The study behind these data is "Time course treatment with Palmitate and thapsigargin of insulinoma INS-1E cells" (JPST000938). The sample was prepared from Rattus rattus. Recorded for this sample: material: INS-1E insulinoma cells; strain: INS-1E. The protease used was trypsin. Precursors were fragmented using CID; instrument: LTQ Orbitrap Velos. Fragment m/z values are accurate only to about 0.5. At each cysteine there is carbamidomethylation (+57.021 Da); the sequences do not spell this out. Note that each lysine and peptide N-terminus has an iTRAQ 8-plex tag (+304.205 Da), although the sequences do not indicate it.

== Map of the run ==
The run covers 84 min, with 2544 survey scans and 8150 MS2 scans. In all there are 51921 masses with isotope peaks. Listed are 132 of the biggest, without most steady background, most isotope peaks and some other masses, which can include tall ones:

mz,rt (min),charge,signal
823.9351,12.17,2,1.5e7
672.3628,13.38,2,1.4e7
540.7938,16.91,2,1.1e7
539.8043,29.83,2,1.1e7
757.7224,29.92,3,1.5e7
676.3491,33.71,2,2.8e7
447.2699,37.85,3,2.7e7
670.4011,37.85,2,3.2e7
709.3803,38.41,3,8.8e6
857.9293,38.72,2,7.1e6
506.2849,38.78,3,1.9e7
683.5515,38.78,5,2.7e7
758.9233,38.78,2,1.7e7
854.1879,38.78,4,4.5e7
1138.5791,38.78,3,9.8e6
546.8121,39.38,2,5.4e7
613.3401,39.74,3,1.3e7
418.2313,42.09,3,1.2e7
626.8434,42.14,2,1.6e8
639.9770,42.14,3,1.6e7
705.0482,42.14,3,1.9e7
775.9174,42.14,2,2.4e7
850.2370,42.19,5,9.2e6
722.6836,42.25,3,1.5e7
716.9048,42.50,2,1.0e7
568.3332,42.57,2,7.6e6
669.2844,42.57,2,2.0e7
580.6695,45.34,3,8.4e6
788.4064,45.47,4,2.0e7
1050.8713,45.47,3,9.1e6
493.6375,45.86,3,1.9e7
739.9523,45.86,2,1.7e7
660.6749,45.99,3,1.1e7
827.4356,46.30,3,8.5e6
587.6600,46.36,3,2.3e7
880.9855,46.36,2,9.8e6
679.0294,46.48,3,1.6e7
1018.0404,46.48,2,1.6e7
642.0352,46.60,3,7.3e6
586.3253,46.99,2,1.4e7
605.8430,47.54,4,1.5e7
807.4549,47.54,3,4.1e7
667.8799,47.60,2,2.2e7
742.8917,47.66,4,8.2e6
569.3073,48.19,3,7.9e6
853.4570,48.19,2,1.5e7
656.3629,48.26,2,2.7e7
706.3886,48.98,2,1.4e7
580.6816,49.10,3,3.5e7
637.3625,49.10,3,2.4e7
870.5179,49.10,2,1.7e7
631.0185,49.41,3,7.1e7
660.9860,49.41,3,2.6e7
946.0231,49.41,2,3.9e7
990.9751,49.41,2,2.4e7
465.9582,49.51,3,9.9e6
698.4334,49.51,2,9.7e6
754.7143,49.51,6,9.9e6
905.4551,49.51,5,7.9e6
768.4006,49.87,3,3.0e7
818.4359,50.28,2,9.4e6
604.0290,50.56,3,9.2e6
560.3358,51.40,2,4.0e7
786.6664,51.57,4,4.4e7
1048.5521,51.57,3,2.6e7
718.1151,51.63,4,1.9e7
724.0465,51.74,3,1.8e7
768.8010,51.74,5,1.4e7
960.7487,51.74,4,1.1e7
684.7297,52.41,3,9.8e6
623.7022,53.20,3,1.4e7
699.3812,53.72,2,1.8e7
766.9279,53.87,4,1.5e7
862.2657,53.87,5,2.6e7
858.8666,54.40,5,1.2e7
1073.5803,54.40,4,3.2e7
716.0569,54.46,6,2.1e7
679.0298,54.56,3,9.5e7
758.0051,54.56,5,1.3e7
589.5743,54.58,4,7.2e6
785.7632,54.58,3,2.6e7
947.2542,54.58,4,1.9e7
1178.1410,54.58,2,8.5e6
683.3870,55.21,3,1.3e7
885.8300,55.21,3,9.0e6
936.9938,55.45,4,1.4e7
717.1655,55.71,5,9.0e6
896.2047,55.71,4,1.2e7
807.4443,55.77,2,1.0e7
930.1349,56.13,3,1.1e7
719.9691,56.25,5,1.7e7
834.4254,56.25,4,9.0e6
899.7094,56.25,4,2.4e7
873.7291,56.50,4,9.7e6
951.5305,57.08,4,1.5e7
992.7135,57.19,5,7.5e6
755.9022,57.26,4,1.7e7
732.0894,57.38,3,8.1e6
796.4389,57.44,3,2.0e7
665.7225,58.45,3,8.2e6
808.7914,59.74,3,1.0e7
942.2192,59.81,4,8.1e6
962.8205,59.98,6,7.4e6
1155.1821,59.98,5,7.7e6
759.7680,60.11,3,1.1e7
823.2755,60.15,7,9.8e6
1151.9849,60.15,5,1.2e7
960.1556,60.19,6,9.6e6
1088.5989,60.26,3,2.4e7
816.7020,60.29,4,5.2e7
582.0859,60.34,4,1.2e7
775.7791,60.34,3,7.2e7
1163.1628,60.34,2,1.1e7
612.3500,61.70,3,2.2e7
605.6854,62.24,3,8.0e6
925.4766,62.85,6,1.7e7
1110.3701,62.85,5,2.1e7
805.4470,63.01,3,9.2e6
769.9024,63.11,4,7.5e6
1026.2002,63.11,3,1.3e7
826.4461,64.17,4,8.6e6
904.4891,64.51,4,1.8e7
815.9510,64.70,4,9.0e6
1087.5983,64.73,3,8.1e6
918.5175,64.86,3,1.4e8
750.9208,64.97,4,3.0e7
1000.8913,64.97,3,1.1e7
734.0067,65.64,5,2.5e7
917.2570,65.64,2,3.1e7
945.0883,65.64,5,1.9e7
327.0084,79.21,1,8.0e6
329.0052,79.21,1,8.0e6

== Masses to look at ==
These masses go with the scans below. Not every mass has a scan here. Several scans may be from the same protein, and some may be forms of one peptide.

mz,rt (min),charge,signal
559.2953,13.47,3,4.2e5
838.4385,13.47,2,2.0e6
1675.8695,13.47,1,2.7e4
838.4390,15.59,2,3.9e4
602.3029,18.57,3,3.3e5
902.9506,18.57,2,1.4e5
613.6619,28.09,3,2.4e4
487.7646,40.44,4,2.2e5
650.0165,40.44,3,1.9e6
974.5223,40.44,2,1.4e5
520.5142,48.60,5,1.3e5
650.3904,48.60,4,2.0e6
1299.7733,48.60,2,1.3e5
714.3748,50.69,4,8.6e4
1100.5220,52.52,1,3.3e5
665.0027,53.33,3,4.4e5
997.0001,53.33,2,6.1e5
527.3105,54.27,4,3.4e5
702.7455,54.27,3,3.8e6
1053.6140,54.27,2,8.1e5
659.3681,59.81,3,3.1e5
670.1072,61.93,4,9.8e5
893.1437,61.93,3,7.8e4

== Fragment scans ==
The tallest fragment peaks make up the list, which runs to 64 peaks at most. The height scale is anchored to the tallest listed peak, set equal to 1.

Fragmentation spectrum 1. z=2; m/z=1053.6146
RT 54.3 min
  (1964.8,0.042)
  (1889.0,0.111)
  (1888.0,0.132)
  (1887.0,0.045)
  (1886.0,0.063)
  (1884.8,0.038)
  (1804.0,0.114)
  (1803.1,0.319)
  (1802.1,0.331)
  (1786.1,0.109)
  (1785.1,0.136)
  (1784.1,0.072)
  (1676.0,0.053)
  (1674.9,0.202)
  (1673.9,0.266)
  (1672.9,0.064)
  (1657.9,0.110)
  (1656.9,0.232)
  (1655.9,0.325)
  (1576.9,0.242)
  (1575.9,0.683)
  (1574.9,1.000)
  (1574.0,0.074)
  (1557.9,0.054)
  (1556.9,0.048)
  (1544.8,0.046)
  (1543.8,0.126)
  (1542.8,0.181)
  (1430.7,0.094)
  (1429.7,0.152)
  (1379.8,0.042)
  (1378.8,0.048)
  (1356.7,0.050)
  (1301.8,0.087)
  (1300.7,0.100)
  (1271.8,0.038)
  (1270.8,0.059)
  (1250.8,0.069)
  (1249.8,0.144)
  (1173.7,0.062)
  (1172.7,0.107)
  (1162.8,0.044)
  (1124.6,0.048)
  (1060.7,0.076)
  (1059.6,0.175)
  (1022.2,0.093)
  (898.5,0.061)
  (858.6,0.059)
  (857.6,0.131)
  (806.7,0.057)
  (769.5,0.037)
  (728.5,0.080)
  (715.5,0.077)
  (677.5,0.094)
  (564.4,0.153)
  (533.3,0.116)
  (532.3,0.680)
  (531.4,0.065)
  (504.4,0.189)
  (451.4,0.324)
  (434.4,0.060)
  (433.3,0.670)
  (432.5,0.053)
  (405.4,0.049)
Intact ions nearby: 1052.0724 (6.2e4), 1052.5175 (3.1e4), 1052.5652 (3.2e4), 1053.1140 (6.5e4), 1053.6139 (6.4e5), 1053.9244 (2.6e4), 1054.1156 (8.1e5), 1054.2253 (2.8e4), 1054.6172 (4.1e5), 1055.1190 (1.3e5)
Annotation:
405.4  a1
433.3  b1 or y1-H2O
451.4  y1
504.4  a2
532.3  b2
533.3  b2 13C
564.4  y2
677.5  y3
728.5  b4
806.7  y4
857.6  b5
858.6  b5 13C
1059.6  b7
1060.7  b7 13C
1162.8  y7
1172.7  b8
1173.7  b8 13C
1249.8  y8
1250.8  y8 13C
1300.7  b9
1301.8  b9 13C
1378.8  y9
1379.8  y9 13C
1429.7  b10
1430.7  b10 13C
1542.8  b11
1543.8  b11 13C
1556.9  y11-H2O
1557.9  y11-NH3
1574.9  y11
1575.9  y11 13C
1655.9  b12
1673.9  y12
1674.9  y12 13C
Putative peptide: QVPVESDLQEIIK (confidence 0.99)

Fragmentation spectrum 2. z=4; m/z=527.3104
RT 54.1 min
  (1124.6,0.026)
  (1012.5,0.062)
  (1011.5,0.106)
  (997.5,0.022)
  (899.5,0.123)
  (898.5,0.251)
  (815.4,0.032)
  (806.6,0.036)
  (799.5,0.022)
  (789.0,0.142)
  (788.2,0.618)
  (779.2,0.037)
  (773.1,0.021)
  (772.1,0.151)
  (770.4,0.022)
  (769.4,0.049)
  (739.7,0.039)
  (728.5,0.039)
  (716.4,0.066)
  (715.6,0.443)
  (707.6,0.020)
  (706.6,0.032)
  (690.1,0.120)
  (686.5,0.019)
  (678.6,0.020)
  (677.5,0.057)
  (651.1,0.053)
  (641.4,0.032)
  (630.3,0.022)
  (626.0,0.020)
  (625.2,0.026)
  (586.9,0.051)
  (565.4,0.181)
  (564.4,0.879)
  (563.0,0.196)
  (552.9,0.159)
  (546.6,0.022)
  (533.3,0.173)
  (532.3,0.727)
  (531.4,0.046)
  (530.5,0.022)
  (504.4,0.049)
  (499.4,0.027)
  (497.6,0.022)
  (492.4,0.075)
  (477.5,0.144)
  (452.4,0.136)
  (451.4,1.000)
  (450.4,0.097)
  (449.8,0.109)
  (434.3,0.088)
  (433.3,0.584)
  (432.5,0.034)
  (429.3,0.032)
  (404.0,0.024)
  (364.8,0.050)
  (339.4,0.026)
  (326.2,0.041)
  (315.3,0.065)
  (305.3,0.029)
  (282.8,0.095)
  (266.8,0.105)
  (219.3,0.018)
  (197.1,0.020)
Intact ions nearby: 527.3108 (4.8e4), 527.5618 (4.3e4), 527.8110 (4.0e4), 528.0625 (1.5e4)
Same neutral mass as scan 1, in a different charge state and at about the same time. Recurring here: that scan's b2, b4, y1, y2, y3 and y4.
Annotation:
266.8  b2^2
282.8  y2^2
339.4  y3^2
433.3  b1
434.3  b1 13C
451.4  y1
452.4  y1 13C
504.4  a2
530.5  b7^2
532.3  b2
533.3  b2 13C
564.4  y2
565.4  y2 13C
586.9  b8^2
651.1  b9^2
677.5  y3
678.6  y3 13C
690.1  y9^2
715.6  b10^2
728.5  b4
739.7  y10^2
772.1  b11^2
788.2  y11^2
806.6  y4
Putative peptide: QVPVESDLQEIIK (confidence 0.99)

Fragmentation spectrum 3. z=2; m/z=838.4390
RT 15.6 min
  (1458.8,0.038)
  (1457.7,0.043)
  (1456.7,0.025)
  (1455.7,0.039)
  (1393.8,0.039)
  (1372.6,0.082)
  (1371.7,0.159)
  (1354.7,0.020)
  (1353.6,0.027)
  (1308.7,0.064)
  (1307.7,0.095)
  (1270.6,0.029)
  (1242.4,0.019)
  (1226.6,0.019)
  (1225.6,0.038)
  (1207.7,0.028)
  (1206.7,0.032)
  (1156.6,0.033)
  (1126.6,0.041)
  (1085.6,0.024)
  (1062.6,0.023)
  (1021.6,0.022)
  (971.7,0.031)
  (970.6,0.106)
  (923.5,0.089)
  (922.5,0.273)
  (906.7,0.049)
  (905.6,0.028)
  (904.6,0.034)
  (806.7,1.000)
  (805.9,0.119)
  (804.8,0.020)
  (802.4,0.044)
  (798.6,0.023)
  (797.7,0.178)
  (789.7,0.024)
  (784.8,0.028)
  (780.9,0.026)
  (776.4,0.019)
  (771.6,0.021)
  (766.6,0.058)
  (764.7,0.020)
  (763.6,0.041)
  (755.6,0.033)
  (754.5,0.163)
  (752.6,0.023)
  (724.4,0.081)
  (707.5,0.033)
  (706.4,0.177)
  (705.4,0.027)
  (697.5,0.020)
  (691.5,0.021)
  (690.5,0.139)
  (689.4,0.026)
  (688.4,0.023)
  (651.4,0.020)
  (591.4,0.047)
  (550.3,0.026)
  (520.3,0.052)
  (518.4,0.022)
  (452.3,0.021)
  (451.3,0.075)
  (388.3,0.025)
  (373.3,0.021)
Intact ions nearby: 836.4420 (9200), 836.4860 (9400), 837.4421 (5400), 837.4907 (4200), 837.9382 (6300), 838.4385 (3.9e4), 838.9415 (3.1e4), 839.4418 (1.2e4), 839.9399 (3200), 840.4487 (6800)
Annotation:
451.3  y1
452.3  y1 13C
520.3  b2
550.3  y2
591.4  b3
688.4  b4-H2O
689.4  b4-NH3
697.5  y3
706.4  b4
707.5  b4 13C
754.5  y4
755.6  y4 13C
904.6  b6-H2O
922.5  b6
923.5  b6 13C
970.6  y6
971.7  y6 13C
1085.6  y7
1126.6  b8
1156.6  y8
1225.6  b9
1226.6  b9 13C
1270.6  y9
Putative peptide: TNADTDGM[Oxidation]VK (confidence 0.99)

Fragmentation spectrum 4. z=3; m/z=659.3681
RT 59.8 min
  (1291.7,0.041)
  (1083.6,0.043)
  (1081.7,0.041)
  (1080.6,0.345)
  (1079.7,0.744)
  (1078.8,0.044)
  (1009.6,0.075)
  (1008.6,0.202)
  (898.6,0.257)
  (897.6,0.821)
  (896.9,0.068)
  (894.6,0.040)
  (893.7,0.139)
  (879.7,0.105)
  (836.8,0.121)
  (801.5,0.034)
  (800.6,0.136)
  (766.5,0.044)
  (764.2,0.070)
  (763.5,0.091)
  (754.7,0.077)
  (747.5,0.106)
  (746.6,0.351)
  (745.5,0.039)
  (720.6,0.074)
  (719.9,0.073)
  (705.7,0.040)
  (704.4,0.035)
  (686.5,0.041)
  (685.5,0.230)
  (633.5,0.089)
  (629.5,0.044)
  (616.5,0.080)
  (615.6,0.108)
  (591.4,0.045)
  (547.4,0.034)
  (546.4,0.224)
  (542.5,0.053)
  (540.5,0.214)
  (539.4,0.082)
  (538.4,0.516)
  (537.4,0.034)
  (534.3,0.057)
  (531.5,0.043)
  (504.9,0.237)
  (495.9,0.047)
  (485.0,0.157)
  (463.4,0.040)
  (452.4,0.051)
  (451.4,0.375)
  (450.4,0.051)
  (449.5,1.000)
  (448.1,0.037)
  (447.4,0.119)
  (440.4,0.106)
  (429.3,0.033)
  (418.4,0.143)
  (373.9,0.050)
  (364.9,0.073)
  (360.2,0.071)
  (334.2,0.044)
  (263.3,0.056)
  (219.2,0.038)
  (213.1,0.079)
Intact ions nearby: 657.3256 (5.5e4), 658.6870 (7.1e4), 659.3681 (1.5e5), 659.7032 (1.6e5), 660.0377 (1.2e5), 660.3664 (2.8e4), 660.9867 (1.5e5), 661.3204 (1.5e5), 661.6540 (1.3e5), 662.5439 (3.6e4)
Annotation:
418.4  b1
447.4  b5^2
449.5  y5^2
451.4  y1
452.4  y1 13C
485.0  y6^2
495.9  b6-H2O^2
504.9  b6^2
531.5  b7-H2O^2
538.4  y2
539.4  y2 13C
540.5  b7^2
542.5  y7^2
546.4  b2
547.4  b2 13C
633.5  b3
685.5  y3
686.5  y3 13C
719.9  b10^2
746.6  b4
747.5  b4 13C
754.7  b11-H2O^2
763.5  b11^2
800.6  y4
801.5  y4 13C
893.7  b5
894.6  b5 13C
897.6  y5
898.6  y5 13C
1008.6  b6
1009.6  b6 13C
1079.7  b7
1080.6  b7 13C
1083.6  y7
1291.7  b9
Putative peptide: LQSLFDAPDFSK (confidence 0.99)

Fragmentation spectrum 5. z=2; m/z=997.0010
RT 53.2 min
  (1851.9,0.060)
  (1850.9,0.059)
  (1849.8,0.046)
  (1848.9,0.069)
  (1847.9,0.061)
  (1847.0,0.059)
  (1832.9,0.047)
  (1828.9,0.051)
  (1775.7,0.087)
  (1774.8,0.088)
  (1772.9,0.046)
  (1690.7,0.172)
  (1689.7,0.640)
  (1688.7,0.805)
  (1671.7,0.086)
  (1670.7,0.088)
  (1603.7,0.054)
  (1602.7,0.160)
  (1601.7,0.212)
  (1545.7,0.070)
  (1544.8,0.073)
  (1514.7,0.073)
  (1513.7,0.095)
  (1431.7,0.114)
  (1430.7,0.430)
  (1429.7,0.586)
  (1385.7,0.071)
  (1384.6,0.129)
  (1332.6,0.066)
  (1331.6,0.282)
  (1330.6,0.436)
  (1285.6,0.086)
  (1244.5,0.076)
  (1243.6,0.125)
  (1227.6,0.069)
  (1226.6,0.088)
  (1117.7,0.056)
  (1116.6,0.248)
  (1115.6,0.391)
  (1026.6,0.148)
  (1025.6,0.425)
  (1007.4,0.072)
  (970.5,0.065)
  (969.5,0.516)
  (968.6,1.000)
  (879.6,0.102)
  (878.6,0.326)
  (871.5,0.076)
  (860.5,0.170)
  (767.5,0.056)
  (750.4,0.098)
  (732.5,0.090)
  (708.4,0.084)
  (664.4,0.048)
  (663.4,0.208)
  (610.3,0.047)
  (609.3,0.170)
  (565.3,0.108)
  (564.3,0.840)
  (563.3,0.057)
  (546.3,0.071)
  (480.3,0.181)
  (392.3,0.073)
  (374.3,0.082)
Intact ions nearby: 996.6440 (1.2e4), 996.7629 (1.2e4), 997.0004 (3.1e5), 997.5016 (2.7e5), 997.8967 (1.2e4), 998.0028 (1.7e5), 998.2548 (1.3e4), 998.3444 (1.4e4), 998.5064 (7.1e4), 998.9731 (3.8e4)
Annotation:
392.3  b1
480.3  y4
546.3  b3-H2O
564.3  b3
565.3  b3 13C
609.3  y5
610.3  y5 13C
663.4  b4
664.4  b4 13C
708.4  y6
732.5  b5-H2O
750.4  b5
860.5  b6-H2O
871.5  y7
878.6  b6
879.6  b6 13C
968.6  y8
969.5  y8 13C
1007.4  b7-H2O
1025.6  b7
1026.6  b7 13C
1115.6  y9
1116.6  y9 13C
1226.6  y10-NH3
1227.6  y10-NH3 13C
1243.6  y10
1244.5  y10 13C
1285.6  b9
1330.6  y11
1331.6  y11 13C
1384.6  b10
1385.7  b10 13C
1429.7  y12
1430.7  y12 13C
1513.7  b11
1514.7  b11 13C
1544.8  y13
1545.7  y13 13C
1601.7  y14
1602.7  y14 13C
Putative peptide: SGDVSQFPYVEFTGR (confidence 0.99)

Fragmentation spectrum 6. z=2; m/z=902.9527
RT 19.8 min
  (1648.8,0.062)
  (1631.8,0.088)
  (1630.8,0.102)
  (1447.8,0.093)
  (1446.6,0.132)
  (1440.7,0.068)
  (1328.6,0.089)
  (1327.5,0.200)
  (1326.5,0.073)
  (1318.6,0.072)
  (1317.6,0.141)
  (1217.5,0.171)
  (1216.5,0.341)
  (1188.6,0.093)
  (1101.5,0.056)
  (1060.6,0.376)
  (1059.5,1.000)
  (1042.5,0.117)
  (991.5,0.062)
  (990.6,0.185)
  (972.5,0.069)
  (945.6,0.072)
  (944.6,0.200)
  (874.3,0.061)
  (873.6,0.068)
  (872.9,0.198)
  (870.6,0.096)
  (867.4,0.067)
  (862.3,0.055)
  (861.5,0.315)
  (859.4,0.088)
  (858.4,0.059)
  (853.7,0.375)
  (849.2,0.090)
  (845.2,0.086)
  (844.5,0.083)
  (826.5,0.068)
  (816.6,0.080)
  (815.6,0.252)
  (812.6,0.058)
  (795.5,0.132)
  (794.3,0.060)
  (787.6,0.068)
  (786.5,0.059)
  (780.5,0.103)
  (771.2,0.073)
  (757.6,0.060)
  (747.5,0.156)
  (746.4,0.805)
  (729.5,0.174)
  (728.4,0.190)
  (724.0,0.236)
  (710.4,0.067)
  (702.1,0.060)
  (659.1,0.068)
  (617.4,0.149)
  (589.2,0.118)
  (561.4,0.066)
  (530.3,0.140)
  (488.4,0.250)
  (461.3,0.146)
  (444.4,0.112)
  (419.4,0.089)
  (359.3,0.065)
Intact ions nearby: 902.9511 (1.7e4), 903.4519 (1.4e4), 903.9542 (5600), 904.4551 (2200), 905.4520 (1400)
Annotation:
359.3  y3
461.3  b1
488.4  y4
530.3  b6^2
561.4  a2
589.2  b2
617.4  y5
724.0  b9^2
728.4  y6-H2O
746.4  y6
747.5  y6 13C
780.5  b10^2
787.6  a4
815.6  b4
816.6  b4 13C
844.5  y7-NH3
861.5  y7
862.3  y7 13C
944.6  b5
945.6  b5 13C
972.5  y8-H2O
990.6  y8
991.5  y8 13C
1042.5  b6-NH3
1059.5  b6
1060.6  b6 13C
1101.5  y9-H2O
1188.6  b7
1216.5  y10
1217.5  y10 13C
1317.6  b8
1318.6  b8 13C
1326.5  y11-H2O
1446.6  b9
1447.8  b9 13C
1630.8  b11
1631.8  b11 13C
Putative peptide: RQPEEDEEELAR (confidence 0.99)

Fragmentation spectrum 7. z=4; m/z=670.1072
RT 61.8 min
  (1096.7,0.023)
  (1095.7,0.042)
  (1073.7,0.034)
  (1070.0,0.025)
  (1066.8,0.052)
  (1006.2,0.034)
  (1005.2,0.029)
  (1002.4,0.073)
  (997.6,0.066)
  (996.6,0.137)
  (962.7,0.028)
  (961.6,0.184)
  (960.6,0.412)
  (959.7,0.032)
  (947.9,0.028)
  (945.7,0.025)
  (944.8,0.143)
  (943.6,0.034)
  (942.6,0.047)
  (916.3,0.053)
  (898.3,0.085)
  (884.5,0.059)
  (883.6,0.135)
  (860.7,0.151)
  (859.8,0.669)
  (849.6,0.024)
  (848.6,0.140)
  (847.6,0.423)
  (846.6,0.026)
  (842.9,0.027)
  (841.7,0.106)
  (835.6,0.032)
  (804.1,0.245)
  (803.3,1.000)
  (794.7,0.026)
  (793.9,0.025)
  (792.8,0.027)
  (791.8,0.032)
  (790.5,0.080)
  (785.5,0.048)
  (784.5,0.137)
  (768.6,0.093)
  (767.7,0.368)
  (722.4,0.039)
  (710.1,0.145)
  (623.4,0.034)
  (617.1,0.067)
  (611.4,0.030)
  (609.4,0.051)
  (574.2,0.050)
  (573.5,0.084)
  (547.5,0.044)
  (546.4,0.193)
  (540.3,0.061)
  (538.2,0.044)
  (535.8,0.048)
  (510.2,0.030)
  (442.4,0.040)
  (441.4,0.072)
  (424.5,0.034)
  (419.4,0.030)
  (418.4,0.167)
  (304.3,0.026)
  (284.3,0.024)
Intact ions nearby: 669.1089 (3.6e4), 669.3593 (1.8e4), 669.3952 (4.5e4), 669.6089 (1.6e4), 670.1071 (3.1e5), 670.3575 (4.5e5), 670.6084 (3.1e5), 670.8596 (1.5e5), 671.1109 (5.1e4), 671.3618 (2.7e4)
Annotation:
304.3  y2
418.4  b1
419.4  b1 13C
441.4  y3
540.3  y4
546.4  b2
547.5  b2 13C
710.1  y12^2
767.7  y13^2
784.5  y6
785.5  y6 13C
790.5  b4
803.3  y14^2
841.7  b13^2
847.6  b5
848.6  b5 13C
859.8  y15^2
883.6  y7
884.5  y7 13C
898.3  b14^2
916.3  y16^2
942.6  b6-H2O
944.8  y17^2
960.6  b6
961.6  b6 13C
996.6  y8
997.6  y8 13C
1005.2  b16^2
1066.8  y19^2
1073.7  b7
1095.7  y9
1096.7  y9 13C
Putative peptide: LQEDGLLADVSHVIVDEVHER (confidence 0.99)

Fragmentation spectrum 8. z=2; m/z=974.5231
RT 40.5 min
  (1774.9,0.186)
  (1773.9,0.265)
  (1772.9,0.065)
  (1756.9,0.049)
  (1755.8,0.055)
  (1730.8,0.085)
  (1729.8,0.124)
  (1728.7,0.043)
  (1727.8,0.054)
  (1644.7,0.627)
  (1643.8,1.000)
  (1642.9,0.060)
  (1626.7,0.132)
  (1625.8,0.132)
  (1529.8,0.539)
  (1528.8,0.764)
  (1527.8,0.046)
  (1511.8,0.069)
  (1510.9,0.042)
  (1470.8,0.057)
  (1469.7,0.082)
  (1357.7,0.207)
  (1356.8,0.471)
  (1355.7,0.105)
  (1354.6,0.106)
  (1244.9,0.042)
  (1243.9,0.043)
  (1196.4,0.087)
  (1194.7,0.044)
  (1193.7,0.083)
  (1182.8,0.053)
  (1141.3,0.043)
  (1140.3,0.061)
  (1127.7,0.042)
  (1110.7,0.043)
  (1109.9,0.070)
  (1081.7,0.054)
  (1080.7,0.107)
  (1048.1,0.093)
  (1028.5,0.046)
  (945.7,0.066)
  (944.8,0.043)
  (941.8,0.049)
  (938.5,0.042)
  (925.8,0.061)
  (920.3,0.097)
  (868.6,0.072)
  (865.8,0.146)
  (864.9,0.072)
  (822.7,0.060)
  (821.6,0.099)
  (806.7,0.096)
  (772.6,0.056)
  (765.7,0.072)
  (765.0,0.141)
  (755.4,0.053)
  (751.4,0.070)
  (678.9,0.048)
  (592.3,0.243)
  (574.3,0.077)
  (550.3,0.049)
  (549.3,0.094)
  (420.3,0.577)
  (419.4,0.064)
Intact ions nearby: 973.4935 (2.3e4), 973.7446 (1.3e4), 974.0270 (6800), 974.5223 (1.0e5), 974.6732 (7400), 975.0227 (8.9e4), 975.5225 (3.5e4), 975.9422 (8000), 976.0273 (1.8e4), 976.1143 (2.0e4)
Annotation:
420.3  b1
574.3  b3-H2O
592.3  b3
678.9  y8^2
755.4  b4
765.0  y10^2
821.6  y4
822.7  y4 13C
868.6  b5
1028.5  b6
1080.7  y6
1081.7  y6 13C
1127.7  b7
1193.7  y7
1194.7  y7 13C
1356.8  y8
1357.7  y8 13C
1510.9  y10-H2O
1511.8  y10-NH3
1528.8  y10
1529.8  y10 13C
1773.9  b10
1774.9  b10 13C
Putative peptide: N[Deamidated]GDYLCVKVDR (confidence 0.99)

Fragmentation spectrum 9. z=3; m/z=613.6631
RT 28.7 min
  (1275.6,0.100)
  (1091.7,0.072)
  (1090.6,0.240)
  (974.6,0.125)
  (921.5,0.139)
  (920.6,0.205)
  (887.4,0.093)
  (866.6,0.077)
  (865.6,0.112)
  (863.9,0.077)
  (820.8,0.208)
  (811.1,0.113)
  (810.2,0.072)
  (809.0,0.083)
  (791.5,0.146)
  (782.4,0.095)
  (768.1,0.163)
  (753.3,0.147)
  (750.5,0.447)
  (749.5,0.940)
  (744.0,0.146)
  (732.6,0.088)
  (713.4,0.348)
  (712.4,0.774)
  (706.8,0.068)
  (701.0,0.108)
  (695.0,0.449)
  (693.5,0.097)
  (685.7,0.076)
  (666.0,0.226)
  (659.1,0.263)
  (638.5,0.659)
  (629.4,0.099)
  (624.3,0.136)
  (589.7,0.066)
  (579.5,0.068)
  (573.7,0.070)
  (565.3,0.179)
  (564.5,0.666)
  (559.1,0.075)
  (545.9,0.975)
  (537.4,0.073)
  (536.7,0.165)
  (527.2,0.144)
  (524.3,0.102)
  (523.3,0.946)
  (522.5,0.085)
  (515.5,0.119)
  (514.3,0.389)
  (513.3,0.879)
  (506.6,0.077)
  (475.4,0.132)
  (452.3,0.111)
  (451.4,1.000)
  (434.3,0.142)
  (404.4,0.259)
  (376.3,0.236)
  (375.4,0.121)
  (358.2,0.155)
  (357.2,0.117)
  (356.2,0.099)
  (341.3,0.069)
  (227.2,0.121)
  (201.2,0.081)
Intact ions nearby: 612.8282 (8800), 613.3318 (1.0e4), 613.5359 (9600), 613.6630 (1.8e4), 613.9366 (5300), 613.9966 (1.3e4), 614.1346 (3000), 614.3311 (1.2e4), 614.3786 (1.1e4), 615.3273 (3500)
Annotation:
375.4  b4^2
376.3  b1
434.3  y1-NH3
451.4  y1
452.3  y1 13C
523.3  b2
524.3  b2 13C
545.9  y7^2
564.5  y2
565.3  y2 13C
573.7  b8^2
629.4  b9-H2O^2
638.5  b9^2
659.1  y9^2
693.5  y3
695.0  b10^2
732.6  y10^2
749.5  b4
750.5  y4
865.6  y5
866.6  y5 13C
974.6  b6
1090.6  y7
1091.7  y7 13C
1275.6  b9
Putative peptide: AM[Oxidation]PEPQDGELK (confidence 0.99)

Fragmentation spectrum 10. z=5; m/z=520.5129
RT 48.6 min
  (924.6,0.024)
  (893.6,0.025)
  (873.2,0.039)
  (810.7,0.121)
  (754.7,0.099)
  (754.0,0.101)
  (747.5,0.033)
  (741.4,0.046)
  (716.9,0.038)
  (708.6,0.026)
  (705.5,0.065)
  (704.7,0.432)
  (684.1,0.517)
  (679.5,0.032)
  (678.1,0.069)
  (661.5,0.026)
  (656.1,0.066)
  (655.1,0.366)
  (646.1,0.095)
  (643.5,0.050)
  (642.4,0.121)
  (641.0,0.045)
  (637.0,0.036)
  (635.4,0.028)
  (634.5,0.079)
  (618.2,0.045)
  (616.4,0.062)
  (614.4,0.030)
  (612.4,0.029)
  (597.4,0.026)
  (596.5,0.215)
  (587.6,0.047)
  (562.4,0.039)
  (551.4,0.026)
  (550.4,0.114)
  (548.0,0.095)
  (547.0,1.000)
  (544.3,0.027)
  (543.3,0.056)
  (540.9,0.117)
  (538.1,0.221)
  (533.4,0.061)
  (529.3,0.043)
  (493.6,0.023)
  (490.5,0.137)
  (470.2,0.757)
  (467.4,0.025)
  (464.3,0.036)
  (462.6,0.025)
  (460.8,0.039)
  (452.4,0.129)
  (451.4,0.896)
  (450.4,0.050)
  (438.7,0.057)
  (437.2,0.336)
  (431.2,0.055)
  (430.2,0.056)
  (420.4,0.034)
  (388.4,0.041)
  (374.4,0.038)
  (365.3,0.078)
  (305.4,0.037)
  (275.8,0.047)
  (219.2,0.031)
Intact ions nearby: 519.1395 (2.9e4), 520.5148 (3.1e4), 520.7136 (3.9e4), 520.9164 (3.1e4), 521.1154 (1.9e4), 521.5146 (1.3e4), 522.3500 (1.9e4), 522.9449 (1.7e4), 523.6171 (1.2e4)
Annotation:
420.4  b1
451.4  y1
452.4  y1 13C
490.5  y6^2
538.1  y7-H2O^2
547.0  y7^2
550.4  y2
551.4  y2 13C
596.5  y8^2
616.4  b3-H2O
634.5  b3
635.4  b3 13C
646.1  y9^2
655.1  b6^2
661.5  y3-H2O
679.5  y3
704.7  b7^2
747.5  b4
754.0  b8^2
810.7  b9^2
Putative peptide: DLTIEKVVIN[Deamidated]GQEVK (confidence 0.95)

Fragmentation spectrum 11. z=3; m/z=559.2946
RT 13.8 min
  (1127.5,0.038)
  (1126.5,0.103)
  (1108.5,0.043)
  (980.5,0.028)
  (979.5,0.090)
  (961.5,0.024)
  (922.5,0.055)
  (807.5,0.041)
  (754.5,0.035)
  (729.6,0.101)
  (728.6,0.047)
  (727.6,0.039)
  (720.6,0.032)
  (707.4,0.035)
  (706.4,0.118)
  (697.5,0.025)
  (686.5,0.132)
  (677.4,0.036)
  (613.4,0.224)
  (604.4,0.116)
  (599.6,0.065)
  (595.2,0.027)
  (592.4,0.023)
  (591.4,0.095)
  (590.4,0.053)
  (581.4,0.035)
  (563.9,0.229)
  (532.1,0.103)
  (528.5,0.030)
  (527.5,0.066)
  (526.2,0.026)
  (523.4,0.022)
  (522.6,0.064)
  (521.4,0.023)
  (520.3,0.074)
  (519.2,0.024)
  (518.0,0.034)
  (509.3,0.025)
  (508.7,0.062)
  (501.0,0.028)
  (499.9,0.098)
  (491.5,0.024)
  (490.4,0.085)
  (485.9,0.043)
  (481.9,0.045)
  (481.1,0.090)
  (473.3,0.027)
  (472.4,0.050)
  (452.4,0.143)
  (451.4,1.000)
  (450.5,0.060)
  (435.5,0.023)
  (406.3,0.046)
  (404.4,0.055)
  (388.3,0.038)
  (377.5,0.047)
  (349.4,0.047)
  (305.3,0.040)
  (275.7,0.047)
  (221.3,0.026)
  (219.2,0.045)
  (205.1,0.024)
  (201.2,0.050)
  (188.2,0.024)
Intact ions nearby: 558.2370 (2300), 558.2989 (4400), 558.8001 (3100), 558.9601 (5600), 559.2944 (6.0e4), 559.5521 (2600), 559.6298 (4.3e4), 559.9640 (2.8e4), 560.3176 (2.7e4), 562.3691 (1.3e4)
The same neutral mass as scan 3, in a different charge state, but 2 min earlier. Recurring here: scan 3's b2, b3, b4, b6, b8, y1, y3 and y4.
Annotation:
404.4  b5^2
406.3  b1
435.5  y5^2
451.4  y1
452.4  y1 13C
481.1  b7-H2O^2
485.9  y6^2
490.4  b7^2
520.3  b2
521.4  b2 13C
563.9  b8^2
591.4  b3
592.4  b3 13C
604.4  b9-H2O^2
613.4  b9^2
697.5  y3
706.4  b4
707.4  b4 13C
754.5  y4
807.5  b5
922.5  b6
979.5  b7
980.5  b7 13C
1108.5  b8-H2O
1126.5  b8
1127.5  b8 13C
Putative peptide: TNADTDGM[Oxidation]VK (confidence 0.99)

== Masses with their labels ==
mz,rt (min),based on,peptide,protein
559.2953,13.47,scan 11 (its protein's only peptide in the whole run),TNADTDGM[Oxidation]VK,Dld (rests on one peptide)
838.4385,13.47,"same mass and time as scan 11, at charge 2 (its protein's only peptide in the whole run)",TNADTDGM[Oxidation]VK,Dld (rests on one peptide)
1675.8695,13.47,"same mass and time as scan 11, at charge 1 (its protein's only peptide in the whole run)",TNADTDGM[Oxidation]VK,Dld (rests on one peptide)
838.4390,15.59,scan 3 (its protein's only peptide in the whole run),TNADTDGM[Oxidation]VK,Dld (rests on one peptide)
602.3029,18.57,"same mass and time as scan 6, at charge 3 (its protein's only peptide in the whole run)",RQPEEDEEELAR,Ap3d1 (rests on one peptide)
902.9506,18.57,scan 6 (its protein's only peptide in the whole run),RQPEEDEEELAR,Ap3d1 (rests on one peptide)
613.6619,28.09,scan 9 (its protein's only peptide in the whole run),AM[Oxidation]PEPQDGELK,Vat1l (rests on one peptide)
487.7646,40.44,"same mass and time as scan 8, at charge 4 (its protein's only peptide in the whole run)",N[Deamidated]GDYLCVKVDR,Eif3b (rests on one peptide)
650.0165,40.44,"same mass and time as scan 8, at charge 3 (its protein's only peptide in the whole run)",N[Deamidated]GDYLCVKVDR,Eif3b (rests on one peptide)
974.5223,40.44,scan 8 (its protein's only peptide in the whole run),N[Deamidated]GDYLCVKVDR,Eif3b (rests on one peptide)
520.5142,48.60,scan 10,DLTIEKVVIN[Deamidated]GQEVK,Lta4h
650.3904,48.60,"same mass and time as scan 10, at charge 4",DLTIEKVVIN[Deamidated]GQEVK,Lta4h
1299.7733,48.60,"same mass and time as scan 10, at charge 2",DLTIEKVVIN[Deamidated]GQEVK,Lta4h
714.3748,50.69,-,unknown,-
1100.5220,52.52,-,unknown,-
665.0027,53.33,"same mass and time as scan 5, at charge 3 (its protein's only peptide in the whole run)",SGDVSQFPYVEFTGR,Tmem106b (rests on one peptide)
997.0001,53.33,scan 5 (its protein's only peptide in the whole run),SGDVSQFPYVEFTGR,Tmem106b (rests on one peptide)
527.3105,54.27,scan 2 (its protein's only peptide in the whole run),QVPVESDLQEIIK,Stk4 (rests on one peptide)
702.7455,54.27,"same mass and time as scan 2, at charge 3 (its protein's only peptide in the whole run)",QVPVESDLQEIIK,Stk4 (rests on one peptide)
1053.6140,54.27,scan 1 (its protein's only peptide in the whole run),QVPVESDLQEIIK,Stk4 (rests on one peptide)
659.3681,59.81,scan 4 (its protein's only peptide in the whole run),LQSLFDAPDFSK,"SERPINF1 of Bos taurus, a contaminant (rests on one peptide)"
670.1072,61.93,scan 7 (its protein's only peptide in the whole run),LQEDGLLADVSHVIVDEVHER,Dhx29 (rests on one peptide)
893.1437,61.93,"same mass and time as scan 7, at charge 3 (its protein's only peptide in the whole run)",LQEDGLLADVSHVIVDEVHER,Dhx29 (rests on one peptide)